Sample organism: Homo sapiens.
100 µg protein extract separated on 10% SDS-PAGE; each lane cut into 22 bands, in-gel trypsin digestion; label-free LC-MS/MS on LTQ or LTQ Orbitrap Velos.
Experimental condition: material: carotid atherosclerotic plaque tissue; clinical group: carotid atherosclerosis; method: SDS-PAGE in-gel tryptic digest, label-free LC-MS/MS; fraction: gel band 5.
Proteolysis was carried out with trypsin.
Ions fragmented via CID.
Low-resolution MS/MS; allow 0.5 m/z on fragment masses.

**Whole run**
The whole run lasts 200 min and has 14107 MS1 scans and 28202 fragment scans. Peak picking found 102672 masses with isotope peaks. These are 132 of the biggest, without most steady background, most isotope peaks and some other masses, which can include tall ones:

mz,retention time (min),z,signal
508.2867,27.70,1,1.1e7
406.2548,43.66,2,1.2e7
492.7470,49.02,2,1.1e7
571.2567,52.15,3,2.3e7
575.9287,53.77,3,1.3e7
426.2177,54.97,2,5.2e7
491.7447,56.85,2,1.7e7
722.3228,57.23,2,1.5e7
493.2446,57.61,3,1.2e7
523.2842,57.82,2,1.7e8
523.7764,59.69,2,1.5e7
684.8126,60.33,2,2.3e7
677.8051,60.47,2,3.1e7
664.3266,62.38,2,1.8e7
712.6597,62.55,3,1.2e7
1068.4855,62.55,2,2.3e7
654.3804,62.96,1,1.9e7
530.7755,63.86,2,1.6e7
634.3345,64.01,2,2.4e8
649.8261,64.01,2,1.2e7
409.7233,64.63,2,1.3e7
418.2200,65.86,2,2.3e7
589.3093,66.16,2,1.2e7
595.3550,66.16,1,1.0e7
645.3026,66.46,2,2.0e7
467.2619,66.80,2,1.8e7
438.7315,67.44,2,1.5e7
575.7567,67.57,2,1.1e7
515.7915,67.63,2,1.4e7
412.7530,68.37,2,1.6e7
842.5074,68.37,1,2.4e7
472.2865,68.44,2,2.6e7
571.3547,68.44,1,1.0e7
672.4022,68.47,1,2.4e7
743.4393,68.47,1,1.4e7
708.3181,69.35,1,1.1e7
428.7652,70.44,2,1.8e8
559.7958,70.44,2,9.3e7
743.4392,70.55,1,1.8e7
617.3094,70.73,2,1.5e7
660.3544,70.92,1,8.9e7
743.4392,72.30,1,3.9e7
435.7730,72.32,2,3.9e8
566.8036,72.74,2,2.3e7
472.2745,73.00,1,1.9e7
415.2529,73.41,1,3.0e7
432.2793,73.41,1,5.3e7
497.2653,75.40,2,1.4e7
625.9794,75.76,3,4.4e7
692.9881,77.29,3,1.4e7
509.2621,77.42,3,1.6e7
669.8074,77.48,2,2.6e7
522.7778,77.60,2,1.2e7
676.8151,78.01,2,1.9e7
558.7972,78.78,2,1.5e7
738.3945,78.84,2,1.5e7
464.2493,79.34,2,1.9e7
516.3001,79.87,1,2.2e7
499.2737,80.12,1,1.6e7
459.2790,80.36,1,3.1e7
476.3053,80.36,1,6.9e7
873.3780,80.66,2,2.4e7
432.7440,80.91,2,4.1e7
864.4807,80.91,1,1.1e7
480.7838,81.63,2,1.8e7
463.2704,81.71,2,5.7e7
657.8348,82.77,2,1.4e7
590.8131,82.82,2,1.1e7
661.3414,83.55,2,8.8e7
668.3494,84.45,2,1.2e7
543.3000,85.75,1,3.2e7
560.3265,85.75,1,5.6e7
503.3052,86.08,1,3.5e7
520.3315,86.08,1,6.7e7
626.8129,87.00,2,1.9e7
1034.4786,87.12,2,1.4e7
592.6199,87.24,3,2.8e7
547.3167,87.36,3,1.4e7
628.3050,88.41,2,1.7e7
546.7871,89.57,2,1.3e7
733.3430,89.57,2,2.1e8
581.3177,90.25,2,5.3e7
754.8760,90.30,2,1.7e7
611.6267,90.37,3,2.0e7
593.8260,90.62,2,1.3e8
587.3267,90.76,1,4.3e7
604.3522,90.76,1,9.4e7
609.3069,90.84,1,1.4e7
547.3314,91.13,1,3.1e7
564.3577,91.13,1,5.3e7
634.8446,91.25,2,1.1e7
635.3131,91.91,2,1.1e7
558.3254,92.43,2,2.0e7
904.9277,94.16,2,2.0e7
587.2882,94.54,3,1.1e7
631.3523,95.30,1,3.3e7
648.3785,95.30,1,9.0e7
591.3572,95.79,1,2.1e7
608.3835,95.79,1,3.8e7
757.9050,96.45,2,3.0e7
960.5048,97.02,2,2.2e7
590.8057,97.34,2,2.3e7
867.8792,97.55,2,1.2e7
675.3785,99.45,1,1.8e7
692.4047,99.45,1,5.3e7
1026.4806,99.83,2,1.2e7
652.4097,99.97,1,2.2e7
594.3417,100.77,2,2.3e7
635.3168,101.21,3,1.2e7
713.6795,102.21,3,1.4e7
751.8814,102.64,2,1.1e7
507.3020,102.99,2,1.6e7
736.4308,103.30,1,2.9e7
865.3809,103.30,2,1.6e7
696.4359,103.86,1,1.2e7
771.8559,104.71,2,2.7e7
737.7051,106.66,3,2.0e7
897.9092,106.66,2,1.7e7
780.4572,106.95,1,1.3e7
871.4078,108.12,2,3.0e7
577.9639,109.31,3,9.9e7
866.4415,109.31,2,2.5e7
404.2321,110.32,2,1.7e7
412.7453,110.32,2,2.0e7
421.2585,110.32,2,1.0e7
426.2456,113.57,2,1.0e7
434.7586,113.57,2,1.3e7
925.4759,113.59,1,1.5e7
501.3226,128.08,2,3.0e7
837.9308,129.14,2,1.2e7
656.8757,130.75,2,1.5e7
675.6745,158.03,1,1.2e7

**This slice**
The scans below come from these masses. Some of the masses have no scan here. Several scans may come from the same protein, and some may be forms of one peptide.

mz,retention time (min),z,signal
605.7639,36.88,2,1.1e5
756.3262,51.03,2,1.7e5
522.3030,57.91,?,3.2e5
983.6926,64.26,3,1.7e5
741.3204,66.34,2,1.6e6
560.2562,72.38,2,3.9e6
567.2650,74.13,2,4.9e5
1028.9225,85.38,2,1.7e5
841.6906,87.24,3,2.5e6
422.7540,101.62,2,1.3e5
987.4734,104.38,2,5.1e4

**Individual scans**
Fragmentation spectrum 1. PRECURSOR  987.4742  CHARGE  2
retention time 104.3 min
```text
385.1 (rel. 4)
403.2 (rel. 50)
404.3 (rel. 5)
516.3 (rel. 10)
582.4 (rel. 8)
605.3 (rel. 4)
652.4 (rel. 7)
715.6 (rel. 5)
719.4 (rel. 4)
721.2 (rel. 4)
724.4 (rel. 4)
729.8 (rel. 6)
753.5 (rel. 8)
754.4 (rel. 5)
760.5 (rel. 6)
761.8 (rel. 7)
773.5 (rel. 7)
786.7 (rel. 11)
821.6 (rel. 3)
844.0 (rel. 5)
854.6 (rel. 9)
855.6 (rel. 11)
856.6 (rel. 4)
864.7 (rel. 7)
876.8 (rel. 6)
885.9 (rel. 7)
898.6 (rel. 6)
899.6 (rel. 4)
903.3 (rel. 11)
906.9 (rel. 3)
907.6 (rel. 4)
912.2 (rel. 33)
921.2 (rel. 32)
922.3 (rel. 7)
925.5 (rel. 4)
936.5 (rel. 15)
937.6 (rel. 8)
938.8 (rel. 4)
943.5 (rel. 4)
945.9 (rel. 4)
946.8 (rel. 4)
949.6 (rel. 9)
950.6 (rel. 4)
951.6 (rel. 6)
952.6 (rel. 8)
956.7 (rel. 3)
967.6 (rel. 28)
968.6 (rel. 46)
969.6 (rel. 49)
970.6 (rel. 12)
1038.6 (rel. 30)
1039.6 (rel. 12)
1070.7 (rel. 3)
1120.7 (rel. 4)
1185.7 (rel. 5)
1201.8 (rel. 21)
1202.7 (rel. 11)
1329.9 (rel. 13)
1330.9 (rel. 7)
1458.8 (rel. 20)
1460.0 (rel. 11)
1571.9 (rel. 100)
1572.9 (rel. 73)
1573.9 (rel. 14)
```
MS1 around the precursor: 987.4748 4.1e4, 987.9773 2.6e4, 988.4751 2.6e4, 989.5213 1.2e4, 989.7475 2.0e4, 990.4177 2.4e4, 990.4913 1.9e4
Proposed peptide: GGASEHITTLAYQELPTAD
Match confidence: confident
Lower-ranked matches: none close
What each peak is:
403.2  y4
404.3  y4 isotope
516.3  y5
652.4  b7
753.5  b8
754.4  b8 isotope
773.5  y7
786.7  b15++
854.6  b9
912.2  b18-H2O++
921.2  b18++
936.5  y8
937.6  y8 isotope
949.6  b10-H2O
950.6  b10-H2O isotope
967.6  b10
1038.6  b11
1039.6  b11 isotope
1120.7  y10
1201.8  b12
1202.7  b12 isotope
1329.9  b13
1330.9  b13 isotope
1458.8  b14
1460.0  b14 isotope
1571.9  b15
1572.9  y14
1573.9  y14 isotope

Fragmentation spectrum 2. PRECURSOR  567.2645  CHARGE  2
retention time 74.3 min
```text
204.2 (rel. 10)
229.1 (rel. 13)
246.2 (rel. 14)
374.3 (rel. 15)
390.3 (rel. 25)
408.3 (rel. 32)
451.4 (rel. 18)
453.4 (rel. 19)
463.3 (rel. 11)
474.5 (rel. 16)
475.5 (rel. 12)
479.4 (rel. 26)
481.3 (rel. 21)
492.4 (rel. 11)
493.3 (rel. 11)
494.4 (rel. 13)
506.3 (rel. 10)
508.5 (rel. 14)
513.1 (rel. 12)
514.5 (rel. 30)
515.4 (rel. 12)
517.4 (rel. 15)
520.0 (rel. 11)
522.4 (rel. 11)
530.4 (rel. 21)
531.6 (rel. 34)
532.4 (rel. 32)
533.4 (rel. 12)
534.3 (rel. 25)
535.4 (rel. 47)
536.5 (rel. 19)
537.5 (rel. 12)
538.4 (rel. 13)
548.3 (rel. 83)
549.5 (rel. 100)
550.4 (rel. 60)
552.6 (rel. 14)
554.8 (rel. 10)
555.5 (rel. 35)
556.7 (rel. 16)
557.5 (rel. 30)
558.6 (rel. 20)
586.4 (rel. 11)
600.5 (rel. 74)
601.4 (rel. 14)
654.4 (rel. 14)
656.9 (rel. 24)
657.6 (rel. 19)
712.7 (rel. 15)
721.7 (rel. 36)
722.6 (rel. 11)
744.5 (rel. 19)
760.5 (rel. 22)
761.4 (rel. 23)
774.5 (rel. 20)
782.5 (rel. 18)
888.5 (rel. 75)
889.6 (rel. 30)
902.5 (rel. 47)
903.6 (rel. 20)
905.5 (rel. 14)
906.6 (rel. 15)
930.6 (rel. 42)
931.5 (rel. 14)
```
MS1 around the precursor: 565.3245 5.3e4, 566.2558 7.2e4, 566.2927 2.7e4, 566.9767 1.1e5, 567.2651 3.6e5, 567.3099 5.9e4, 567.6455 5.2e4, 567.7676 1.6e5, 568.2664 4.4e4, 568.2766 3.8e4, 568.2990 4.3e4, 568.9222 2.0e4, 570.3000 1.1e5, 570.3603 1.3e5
Proposed peptide: AC[Carbamidomethyl]GAC[Propionamide]PLWGK
Match confidence: likely
Lower-ranked matches: none close
What each peak is:
204.2  y2 or a2
390.3  y3
534.3  b5
600.5  y5
601.4  y5 isotope
744.5  b7
774.5  y6
902.5  y8
903.6  y8 isotope
930.6  b8
931.5  b8 isotope

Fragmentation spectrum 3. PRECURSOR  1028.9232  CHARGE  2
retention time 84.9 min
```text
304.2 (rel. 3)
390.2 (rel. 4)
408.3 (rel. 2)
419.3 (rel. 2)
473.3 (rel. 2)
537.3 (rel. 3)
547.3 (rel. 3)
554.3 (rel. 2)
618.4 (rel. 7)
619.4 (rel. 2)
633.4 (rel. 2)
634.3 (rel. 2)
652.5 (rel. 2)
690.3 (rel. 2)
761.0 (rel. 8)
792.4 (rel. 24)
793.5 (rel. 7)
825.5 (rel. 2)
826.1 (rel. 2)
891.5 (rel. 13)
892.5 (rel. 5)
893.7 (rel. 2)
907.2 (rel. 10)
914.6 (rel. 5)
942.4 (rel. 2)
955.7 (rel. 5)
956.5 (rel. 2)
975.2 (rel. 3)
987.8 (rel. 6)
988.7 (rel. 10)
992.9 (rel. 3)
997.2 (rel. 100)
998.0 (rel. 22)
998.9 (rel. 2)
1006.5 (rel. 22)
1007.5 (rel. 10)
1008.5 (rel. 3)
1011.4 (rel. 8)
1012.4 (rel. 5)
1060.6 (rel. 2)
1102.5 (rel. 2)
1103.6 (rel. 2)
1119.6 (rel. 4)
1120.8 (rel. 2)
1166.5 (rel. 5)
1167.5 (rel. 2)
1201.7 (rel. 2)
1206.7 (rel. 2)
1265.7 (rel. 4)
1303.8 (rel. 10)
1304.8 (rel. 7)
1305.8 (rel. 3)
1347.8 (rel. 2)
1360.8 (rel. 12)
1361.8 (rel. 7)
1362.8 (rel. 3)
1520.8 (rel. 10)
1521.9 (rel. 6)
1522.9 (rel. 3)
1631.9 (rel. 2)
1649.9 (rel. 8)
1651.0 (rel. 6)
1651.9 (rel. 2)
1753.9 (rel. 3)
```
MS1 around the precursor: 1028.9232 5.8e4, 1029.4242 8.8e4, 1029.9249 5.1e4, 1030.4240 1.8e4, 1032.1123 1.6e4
Proposed peptide: M[Oxidation]PYEC[Carbamidomethyl]GPSLDVC[Propionamide]AQDER
Match confidence: probable
Lower-ranked matches: MP[Oxidation]YEC[Carbamidomethyl]GPSLDVC[Propionamide]AQDER, unlikely
What each peak is, taking the likeliest candidate:
304.2  y2
390.2  b3-H2O
408.3  b3
419.3  y3
537.3  b4
547.3  y4
618.4  y5
619.4  y5 isotope
761.0  y13++
792.4  y6
793.5  y6 isotope
891.5  y7
892.5  y7 isotope
907.2  y15++
955.7  y16++
988.7  y8-H2O
1006.5  y8
1007.5  y8 isotope
1119.6  y9
1120.8  y9 isotope
1166.5  b10
1167.5  b10 isotope
1265.7  b11
1303.8  y11
1304.8  y11 isotope
1360.8  y12
1361.8  y12 isotope
1520.8  y13
1521.9  y13 isotope
1631.9  y14-H2O
1649.9  y14
1651.0  y14 isotope
1753.9  b15

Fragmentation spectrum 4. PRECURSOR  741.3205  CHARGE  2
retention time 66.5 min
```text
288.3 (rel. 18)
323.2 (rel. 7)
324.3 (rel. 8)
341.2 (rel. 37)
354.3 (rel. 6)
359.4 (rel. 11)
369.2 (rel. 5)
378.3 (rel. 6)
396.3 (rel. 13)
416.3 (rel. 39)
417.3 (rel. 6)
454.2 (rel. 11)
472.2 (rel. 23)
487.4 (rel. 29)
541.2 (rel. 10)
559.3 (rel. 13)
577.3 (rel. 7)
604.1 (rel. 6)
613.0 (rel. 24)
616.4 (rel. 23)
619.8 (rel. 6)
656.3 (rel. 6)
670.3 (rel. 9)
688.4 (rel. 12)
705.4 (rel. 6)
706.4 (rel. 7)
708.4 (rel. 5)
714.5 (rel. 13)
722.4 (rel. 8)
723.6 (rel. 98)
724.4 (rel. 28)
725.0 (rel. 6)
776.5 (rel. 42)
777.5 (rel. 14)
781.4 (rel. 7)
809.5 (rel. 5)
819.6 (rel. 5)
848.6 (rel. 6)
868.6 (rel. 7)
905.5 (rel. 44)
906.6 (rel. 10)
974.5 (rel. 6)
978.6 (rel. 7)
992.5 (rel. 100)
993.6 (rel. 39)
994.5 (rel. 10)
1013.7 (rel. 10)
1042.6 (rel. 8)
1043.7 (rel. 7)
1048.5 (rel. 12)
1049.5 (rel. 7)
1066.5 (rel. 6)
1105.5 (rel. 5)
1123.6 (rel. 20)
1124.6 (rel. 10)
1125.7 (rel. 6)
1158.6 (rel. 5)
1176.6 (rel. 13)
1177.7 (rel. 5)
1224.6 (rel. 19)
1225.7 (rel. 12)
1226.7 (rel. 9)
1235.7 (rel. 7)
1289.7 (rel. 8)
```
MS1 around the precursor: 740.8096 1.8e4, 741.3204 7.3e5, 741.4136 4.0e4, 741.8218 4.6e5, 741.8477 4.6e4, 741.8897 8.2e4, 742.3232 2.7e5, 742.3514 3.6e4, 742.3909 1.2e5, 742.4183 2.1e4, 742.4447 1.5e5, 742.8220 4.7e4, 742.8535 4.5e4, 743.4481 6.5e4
Proposed peptide: EQTMSEC[Carbamidomethyl]EAGALR
Match confidence: confident
Lower-ranked matches: none close
What each peak is:
288.3  y2
341.2  b3-H2O
359.4  y3
416.3  y4
417.3  y4 isotope
472.2  b4-H2O
487.4  y5
559.3  b5-H2O
577.3  b5
613.0  y11++
616.4  y6
688.4  b6-H2O
706.4  b6
776.5  y7
777.5  y7 isotope
905.5  y8
906.6  y8 isotope
974.5  y9-H2O
992.5  y9
993.6  y9 isotope
1048.5  b9-H2O
1066.5  b9
1123.6  y10
1124.6  y10 isotope
1176.6  b11-H2O
1177.7  b11-H2O isotope
1224.6  y11
1225.7  y11 isotope
1289.7  b12-H2O

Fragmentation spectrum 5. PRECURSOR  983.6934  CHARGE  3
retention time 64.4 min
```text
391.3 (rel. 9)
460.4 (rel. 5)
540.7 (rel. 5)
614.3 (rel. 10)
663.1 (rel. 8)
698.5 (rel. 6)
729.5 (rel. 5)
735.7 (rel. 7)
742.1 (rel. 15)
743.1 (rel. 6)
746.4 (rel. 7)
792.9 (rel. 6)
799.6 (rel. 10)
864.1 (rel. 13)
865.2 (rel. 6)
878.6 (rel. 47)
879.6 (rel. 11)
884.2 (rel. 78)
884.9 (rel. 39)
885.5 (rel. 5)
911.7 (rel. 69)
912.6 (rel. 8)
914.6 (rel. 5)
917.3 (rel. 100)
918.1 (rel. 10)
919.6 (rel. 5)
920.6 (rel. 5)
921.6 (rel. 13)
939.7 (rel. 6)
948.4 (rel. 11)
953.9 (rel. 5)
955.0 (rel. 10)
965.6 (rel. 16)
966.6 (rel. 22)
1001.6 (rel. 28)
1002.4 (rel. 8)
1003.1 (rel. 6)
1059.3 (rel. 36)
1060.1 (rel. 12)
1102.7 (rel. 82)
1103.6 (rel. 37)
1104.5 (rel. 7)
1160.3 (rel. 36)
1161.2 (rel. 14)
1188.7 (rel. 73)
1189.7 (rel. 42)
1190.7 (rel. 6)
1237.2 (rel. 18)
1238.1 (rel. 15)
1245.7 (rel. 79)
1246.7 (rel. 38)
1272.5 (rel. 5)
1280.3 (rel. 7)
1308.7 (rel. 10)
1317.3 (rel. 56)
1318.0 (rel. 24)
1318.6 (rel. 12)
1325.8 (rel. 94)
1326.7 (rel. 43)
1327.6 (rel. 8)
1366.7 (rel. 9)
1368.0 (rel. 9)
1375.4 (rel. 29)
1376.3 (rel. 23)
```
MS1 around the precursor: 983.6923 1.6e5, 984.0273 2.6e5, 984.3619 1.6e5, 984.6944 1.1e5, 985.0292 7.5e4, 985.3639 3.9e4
Proposed peptide: none found

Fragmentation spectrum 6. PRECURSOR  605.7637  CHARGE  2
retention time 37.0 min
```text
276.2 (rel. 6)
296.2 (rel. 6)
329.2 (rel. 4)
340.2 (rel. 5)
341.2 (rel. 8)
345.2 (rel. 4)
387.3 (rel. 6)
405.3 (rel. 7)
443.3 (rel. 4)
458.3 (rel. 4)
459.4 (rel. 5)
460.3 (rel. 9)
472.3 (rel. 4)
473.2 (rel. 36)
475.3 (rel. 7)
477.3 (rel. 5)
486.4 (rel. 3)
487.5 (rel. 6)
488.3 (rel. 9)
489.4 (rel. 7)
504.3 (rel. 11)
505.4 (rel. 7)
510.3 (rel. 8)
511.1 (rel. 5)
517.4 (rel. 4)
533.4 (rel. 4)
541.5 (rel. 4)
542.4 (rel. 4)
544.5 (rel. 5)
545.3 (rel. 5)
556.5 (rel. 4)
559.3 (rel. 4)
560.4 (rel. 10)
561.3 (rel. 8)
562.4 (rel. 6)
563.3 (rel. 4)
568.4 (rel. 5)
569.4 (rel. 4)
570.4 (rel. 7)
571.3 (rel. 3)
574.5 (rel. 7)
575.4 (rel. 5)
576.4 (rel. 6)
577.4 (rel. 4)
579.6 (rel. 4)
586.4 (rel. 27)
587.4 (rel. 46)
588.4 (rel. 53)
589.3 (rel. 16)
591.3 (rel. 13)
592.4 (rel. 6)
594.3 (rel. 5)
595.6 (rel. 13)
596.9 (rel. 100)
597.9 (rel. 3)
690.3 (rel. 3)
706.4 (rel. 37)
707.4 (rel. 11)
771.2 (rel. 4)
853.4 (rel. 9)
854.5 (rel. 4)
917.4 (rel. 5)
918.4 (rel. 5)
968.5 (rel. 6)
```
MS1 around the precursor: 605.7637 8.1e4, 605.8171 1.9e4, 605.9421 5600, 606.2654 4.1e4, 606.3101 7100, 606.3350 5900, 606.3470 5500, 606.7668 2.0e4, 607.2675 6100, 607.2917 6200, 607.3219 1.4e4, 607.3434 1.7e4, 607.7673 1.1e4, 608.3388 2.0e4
Proposed peptide: QNDFN[Deamidated]SVEEK
Match confidence: confident
Lower-ranked matches: none close
What each peak is:
276.2  y2
340.2  b3-H2O
341.2  b3-NH3
387.3  y3-H2O
405.3  y3
477.3  a4
486.4  y4-H2O
488.3  b4-NH3
504.3  y4
591.3  y5
596.9  precursor-H2O++
690.3  b6-NH3
706.4  y6
853.4  y7
854.5  y7 isotope
917.4  b8-H2O
918.4  b8-NH3
968.5  y8

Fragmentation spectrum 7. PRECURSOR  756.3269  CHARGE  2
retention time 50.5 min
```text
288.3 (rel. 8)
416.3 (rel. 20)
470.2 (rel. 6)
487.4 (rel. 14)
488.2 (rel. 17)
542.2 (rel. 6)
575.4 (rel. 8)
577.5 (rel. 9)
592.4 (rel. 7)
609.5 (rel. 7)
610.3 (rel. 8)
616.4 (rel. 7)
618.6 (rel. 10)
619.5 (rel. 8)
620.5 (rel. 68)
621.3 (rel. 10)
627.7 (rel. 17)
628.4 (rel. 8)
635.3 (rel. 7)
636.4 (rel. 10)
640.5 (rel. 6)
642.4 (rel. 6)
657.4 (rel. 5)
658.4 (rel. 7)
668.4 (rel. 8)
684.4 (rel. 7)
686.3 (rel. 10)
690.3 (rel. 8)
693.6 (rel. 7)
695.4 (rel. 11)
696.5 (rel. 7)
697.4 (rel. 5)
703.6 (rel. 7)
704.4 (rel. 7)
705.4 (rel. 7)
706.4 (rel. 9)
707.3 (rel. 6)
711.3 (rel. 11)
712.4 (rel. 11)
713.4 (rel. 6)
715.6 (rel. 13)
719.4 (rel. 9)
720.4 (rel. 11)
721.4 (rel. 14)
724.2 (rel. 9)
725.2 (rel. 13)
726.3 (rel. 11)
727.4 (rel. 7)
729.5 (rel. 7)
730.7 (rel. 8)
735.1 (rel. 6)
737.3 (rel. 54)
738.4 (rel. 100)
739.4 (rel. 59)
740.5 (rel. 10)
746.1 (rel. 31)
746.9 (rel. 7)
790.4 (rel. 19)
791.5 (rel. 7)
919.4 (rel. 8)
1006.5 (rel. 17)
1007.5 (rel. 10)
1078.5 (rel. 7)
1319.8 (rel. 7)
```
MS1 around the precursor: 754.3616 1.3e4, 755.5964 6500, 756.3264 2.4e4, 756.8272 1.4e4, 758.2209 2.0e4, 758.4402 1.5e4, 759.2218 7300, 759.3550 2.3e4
Against scan 4, the neutral mass is about 30.01 Da heavier. Shared peaks include that scan's y2, y4 and y5.
Proposed peptide: EQTM[Oxidation]SEC[Carbamidomethyl]E[Methyl]AGALR
Match confidence: likely
Lower-ranked matches: EQTM[Oxidation]SE[Methyl]C[Carbamidomethyl]EAGALR, unlikely
What each peak is, taking the likeliest candidate:
288.3  y2
416.3  y4
470.2  y5-NH3
487.4  y5
488.2  b4-H2O
575.4  b5-H2O
577.5  y10++
704.4  b6-H2O
705.4  b6-NH3
790.4  y7
791.5  y7 isotope
919.4  y8
1006.5  y9
1007.5  y9 isotope
1078.5  b9-H2O

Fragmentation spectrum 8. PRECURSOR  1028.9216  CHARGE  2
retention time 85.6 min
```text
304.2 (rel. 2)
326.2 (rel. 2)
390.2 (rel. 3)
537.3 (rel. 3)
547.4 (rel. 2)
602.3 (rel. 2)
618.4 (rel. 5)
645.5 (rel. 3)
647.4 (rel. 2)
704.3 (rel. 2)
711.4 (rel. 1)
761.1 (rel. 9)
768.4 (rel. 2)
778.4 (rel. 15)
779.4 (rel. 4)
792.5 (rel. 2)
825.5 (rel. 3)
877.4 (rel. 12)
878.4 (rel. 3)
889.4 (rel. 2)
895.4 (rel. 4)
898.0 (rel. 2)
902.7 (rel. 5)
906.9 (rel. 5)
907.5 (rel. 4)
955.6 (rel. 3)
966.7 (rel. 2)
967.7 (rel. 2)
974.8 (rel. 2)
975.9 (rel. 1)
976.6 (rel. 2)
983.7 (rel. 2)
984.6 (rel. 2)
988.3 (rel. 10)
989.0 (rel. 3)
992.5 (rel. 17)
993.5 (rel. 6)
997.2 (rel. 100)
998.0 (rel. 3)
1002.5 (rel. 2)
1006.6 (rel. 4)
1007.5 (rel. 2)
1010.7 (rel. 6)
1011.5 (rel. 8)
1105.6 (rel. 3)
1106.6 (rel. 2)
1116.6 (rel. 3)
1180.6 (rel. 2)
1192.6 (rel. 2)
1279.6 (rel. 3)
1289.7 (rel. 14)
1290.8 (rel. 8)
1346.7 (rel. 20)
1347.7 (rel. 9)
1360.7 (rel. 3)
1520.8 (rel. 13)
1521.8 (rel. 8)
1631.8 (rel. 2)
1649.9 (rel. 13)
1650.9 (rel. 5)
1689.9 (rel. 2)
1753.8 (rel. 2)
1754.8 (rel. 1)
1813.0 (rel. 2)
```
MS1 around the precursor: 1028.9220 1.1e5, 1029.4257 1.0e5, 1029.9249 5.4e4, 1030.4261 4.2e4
Same precursor as scan 3. A modification may sit on another residue here, which would move the fragments between the two sites. Shared peaks include that scan's y2, y4, y5, y13, y13++, y14, y15++ and y16++.
Proposed peptide: M[Oxidation]PYEC[Propionamide]GPSLDVC[Carbamidomethyl]AQDER
Match confidence: likely
Lower-ranked matches: MP[Oxidation]YEC[Propionamide]GPSLDVC[Carbamidomethyl]AQDER, unlikely
What each peak is, taking the likeliest candidate:
304.2  y2
390.2  b3-H2O
537.3  b4
547.4  y4
618.4  y5
645.5  y11++
711.4  b5
761.1  y13++
768.4  b6
778.4  y6
779.4  y6 isotope
825.5  y14++
877.4  y7
878.4  y7 isotope
906.9  y15++
955.6  y16++
992.5  y8
993.5  y8 isotope
1105.6  y9
1106.6  y9 isotope
1180.6  b10
1192.6  y10
1279.6  b11
1289.7  y11
1290.8  y11 isotope
1346.7  y12
1347.7  y12 isotope
1520.8  y13
1521.8  y13 isotope
1631.8  y14-H2O
1649.9  y14
1650.9  y14 isotope
1753.8  b15
1754.8  b15 isotope

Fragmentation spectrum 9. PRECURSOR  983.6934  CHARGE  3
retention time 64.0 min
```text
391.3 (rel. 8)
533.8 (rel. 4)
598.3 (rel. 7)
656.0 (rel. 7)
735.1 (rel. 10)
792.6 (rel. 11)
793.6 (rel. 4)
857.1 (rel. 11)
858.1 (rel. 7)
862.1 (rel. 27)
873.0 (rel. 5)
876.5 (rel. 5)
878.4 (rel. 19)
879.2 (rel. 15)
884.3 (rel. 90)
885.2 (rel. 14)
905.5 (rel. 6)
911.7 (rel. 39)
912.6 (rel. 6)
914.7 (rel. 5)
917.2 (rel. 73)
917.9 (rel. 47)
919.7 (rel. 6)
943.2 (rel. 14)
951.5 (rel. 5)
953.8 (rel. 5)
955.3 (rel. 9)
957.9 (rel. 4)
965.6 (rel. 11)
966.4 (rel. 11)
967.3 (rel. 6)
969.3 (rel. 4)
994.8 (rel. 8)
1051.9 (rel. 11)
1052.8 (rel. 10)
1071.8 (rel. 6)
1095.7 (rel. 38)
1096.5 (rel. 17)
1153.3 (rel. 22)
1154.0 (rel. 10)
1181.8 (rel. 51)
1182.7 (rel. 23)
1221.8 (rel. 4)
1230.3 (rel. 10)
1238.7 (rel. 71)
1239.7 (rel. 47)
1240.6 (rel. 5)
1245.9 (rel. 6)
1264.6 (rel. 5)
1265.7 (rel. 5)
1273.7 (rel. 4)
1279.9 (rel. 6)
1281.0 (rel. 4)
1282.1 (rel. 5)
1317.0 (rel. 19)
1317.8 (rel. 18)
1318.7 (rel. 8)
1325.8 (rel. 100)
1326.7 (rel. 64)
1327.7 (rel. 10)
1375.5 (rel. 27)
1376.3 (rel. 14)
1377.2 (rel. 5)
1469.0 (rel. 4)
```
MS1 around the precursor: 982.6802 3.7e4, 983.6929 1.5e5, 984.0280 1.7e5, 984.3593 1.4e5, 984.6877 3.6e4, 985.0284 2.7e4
Proposed peptide: SLVC[Propionamide]NGDSDC[Carbamidomethyl]DEDSADEDRC[Carbamidomethyl]EDSER
Match confidence: likely
Lower-ranked matches: none close
What each peak is:
391.3  y3
533.8  y8++
598.3  y9++
656.0  y10++
735.1  y12++
792.6  y13++
857.1  y14++
884.3  y22+++
905.5  y15-H2O++
917.2  y23+++
951.5  y7
994.8  y16++
1051.9  y17++
1095.7  y18++
1153.3  y19++
1181.8  y20++
1238.7  y21++
1279.9  b22++
1325.8  y22++

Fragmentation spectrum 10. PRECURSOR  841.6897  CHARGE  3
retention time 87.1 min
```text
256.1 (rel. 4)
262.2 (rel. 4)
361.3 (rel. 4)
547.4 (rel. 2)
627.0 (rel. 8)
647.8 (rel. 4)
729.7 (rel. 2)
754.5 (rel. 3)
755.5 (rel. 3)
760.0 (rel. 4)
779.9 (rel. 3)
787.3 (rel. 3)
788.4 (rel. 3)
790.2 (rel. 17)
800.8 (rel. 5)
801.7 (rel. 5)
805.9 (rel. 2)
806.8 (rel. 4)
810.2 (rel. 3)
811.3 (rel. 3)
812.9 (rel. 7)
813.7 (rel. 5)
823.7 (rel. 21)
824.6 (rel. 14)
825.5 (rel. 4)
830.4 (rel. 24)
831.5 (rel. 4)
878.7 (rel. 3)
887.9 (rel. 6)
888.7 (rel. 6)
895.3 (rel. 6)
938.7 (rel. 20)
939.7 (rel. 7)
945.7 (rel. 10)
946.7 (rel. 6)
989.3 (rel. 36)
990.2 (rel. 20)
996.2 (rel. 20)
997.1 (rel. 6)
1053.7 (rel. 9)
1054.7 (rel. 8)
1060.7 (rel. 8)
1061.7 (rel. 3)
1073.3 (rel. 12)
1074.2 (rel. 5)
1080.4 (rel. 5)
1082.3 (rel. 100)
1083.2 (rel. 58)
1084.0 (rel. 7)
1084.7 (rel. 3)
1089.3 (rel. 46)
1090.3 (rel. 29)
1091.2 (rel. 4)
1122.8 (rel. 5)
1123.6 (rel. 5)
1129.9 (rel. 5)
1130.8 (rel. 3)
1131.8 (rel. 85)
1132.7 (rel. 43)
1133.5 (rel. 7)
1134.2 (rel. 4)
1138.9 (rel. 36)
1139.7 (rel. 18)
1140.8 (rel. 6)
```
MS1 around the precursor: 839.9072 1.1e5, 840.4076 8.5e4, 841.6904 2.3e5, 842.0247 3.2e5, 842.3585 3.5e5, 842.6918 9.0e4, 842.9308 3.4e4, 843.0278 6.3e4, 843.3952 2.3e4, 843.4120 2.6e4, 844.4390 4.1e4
Proposed peptide: no confident match

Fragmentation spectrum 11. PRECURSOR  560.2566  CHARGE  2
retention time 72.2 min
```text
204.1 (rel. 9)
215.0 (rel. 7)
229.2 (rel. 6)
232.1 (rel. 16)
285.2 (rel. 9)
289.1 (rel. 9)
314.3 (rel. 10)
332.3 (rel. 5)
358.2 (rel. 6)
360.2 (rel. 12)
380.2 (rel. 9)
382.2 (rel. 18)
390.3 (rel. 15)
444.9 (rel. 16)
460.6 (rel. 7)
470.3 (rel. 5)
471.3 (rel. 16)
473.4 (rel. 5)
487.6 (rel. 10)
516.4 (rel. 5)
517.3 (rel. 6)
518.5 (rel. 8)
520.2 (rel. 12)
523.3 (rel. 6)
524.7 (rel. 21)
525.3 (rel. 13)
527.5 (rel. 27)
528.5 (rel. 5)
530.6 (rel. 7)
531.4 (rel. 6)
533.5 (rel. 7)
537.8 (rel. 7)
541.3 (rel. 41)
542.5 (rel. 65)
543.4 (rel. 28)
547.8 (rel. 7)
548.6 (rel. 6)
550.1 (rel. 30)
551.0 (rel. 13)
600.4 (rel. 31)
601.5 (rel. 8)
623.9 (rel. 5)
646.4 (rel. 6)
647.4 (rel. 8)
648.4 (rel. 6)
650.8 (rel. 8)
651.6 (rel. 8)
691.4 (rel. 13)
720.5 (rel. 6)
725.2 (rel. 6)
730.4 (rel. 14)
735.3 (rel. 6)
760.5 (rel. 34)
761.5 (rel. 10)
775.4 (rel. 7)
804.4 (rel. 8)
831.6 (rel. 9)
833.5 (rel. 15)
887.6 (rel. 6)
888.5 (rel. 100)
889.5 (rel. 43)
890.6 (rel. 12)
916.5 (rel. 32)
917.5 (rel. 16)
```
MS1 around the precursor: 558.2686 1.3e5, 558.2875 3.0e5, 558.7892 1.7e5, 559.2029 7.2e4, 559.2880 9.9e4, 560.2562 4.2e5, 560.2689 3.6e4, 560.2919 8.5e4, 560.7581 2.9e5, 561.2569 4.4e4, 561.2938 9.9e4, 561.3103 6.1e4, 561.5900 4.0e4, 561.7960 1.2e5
Proposed peptide: AC[Carbamidomethyl]GAC[Carbamidomethyl]PLWGK
Match confidence: confident
Lower-ranked matches: none close
What each peak is:
204.1  a2 or y2
232.1  b2
289.1  b3
360.2  b4
390.3  y3
444.9  y8++
520.2  b5
600.4  y5
601.5  y5 isotope
730.4  b7
760.5  y6
761.5  y6 isotope
831.6  y7
888.5  y8
889.5  y8 isotope
916.5  b8
917.5  b8 isotope

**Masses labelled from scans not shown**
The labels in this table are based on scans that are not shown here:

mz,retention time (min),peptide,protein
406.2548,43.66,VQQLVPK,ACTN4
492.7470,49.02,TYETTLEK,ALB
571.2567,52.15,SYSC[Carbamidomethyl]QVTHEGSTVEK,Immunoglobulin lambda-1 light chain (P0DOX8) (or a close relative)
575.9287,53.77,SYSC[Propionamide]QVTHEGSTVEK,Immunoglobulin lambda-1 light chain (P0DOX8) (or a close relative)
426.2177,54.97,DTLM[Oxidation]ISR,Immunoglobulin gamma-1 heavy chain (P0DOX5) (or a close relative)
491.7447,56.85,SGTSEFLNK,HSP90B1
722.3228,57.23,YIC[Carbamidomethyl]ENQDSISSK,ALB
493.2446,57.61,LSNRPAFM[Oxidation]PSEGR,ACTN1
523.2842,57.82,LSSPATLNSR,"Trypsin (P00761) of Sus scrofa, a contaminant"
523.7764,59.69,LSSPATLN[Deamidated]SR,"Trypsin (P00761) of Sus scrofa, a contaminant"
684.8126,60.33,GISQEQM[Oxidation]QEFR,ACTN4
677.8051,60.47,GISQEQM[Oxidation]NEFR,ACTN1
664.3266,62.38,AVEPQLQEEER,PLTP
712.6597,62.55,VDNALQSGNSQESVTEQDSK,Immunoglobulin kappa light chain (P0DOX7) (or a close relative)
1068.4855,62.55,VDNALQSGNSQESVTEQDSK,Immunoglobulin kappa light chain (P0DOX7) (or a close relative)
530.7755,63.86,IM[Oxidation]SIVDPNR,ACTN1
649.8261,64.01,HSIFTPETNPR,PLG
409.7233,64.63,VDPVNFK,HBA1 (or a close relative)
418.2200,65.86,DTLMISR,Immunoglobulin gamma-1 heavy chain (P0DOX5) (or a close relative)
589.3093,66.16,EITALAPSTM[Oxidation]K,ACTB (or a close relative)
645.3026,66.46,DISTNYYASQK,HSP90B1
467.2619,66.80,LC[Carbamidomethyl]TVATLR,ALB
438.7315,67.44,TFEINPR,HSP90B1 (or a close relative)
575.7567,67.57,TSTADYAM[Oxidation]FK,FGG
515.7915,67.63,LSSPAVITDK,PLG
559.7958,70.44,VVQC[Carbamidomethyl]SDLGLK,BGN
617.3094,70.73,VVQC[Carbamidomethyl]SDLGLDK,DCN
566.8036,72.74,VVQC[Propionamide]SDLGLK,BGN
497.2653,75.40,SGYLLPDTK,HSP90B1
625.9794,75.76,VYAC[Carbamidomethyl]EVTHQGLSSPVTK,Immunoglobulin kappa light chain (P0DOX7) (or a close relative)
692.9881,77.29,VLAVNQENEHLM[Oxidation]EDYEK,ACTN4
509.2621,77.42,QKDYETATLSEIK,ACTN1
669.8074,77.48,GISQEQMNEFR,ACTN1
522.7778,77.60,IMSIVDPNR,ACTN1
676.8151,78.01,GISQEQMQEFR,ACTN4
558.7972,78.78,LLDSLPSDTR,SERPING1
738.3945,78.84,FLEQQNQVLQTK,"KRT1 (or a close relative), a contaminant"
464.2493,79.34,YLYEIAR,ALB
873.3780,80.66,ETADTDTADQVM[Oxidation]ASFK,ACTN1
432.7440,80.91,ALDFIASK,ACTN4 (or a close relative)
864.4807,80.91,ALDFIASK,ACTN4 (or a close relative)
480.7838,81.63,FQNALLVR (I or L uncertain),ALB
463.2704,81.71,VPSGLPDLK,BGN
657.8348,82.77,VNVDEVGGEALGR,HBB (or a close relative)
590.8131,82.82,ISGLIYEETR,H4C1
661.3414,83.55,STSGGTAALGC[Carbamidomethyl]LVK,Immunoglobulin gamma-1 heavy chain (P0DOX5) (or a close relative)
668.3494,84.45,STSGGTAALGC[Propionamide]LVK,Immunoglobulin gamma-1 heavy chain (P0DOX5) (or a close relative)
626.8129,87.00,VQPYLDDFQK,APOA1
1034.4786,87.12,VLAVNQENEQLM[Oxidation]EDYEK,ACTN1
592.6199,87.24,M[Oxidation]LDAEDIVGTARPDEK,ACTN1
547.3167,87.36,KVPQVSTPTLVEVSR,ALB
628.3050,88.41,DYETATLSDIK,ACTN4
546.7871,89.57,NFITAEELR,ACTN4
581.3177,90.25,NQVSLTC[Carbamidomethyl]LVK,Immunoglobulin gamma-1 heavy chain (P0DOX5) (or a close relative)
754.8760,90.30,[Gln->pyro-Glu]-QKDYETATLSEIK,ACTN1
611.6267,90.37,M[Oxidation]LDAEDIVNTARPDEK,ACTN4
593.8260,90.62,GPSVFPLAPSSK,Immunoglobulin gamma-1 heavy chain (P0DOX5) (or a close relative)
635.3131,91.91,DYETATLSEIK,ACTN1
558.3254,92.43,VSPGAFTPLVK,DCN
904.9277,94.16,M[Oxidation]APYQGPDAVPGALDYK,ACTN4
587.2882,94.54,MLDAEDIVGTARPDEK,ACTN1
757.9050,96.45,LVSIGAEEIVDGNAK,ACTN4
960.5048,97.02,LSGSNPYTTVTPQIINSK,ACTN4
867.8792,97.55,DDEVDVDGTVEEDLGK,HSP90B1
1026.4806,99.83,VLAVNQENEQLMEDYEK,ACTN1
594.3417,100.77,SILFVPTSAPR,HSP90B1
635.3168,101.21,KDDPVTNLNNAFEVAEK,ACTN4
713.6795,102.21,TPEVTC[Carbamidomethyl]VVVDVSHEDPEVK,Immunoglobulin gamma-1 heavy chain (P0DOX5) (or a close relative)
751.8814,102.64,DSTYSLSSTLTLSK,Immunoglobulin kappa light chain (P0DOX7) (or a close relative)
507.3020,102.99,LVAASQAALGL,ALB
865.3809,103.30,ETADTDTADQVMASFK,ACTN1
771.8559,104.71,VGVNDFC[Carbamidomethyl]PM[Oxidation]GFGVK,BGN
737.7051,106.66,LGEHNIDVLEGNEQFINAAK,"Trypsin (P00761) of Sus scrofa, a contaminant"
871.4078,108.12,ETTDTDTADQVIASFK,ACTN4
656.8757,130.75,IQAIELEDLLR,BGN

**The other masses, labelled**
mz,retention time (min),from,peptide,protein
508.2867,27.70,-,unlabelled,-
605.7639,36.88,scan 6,QNDFN[Deamidated]SVEEK,C7
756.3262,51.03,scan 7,EQTM[Oxidation]SEC[Carbamidomethyl]E[Methyl]AGALR (site uncertain),C7
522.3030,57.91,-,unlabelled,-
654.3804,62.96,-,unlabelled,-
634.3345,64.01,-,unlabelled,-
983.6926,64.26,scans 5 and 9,SLVC[Propionamide]NGDSDC[Carbamidomethyl]DEDSADEDRC[Carbamidomethyl]EDSER (uncertain),"C7, if the peptide is right"
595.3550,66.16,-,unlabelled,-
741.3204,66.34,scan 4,EQTMSEC[Carbamidomethyl]EAGALR,C7
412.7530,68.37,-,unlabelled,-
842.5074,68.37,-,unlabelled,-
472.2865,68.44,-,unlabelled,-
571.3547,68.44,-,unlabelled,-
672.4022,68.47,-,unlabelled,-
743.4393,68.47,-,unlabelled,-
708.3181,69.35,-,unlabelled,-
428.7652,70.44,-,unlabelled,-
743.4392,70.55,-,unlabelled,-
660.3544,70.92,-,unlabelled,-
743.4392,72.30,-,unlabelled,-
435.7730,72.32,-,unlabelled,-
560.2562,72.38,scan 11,AC[Carbamidomethyl]GAC[Carbamidomethyl]PLWGK,C7
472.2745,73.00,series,"likely a PEG-type polymer or detergent, in a series with steps of C2H4O",-
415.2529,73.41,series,"likely a PEG-type polymer or detergent, in a series with steps of C2H4O",-
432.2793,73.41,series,"likely a PEG-type polymer or detergent, in a series with steps of C2H4O",-
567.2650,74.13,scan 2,AC[Carbamidomethyl]GAC[Propionamide]PLWGK (uncertain),"C7, if the peptide is right"
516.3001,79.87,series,"likely a PEG-type polymer or detergent, in a series with steps of C2H4O",-
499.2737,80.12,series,"likely a PEG-type polymer or detergent, in a series with steps of C2H4O",-
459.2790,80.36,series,"likely a PEG-type polymer or detergent, in a series with steps of C2H4O",-
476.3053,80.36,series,"likely a PEG-type polymer or detergent, in a series with steps of C2H4O",-
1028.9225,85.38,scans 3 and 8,M[Oxidation]PYEC[Carbamidomethyl]GPSLDVC[Propionamide]AQDER (site uncertain),C7
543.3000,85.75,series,"likely a PEG-type polymer or detergent, in a series with steps of C2H4O",-
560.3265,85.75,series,"likely a PEG-type polymer or detergent, in a series with steps of C2H4O",-
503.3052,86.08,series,"likely a PEG-type polymer or detergent, in a series with steps of C2H4O",-
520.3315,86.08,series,"likely a PEG-type polymer or detergent, in a series with steps of C2H4O",-
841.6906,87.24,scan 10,unlabelled,-
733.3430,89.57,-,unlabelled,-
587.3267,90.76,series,"likely a PEG-type polymer or detergent, in a series with steps of C2H4O",-
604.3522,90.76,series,"likely a PEG-type polymer or detergent, in a series with steps of C2H4O",-
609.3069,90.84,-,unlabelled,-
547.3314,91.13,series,"likely a PEG-type polymer or detergent, in a series with steps of C2H4O",-
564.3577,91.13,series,"likely a PEG-type polymer or detergent, in a series with steps of C2H4O",-
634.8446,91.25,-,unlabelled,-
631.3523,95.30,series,"likely a PEG-type polymer or detergent, in a series with steps of C2H4O",-
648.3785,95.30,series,"likely a PEG-type polymer or detergent, in a series with steps of C2H4O",-
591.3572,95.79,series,"likely a PEG-type polymer or detergent, in a series with steps of C2H4O",-
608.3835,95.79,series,"likely a PEG-type polymer or detergent, in a series with steps of C2H4O",-
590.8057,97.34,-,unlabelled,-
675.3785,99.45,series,"likely a PEG-type polymer or detergent, in a series with steps of C2H4O",-
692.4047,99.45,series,"likely a PEG-type polymer or detergent, in a series with steps of C2H4O",-
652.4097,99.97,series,"likely a PEG-type polymer or detergent, in a series with steps of C2H4O",-
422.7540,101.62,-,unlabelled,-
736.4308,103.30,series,"likely a PEG-type polymer or detergent, in a series with steps of C2H4O",-
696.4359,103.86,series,"likely a PEG-type polymer or detergent, in a series with steps of C2H4O",-
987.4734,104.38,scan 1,GGASEHITTLAYQELPTAD,C8B
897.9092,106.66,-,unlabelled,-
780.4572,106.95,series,"likely a PEG-type polymer or detergent, in a series with steps of C2H4O",-
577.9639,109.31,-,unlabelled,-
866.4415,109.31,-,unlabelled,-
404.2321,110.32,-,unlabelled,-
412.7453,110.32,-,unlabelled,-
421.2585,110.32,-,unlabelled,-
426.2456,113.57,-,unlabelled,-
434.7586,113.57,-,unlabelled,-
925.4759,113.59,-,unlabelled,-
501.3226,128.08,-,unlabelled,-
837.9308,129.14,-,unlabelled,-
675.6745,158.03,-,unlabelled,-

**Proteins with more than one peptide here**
- Scans 3, 4, 6, 7, 8 and 11: 4 peptides of Complement component C7 (C7, P10643). These scans cover residues 326-335, 717-733, 772-781 and 812-824 of its 843 residues. Scans 2 and 9 may belong here too.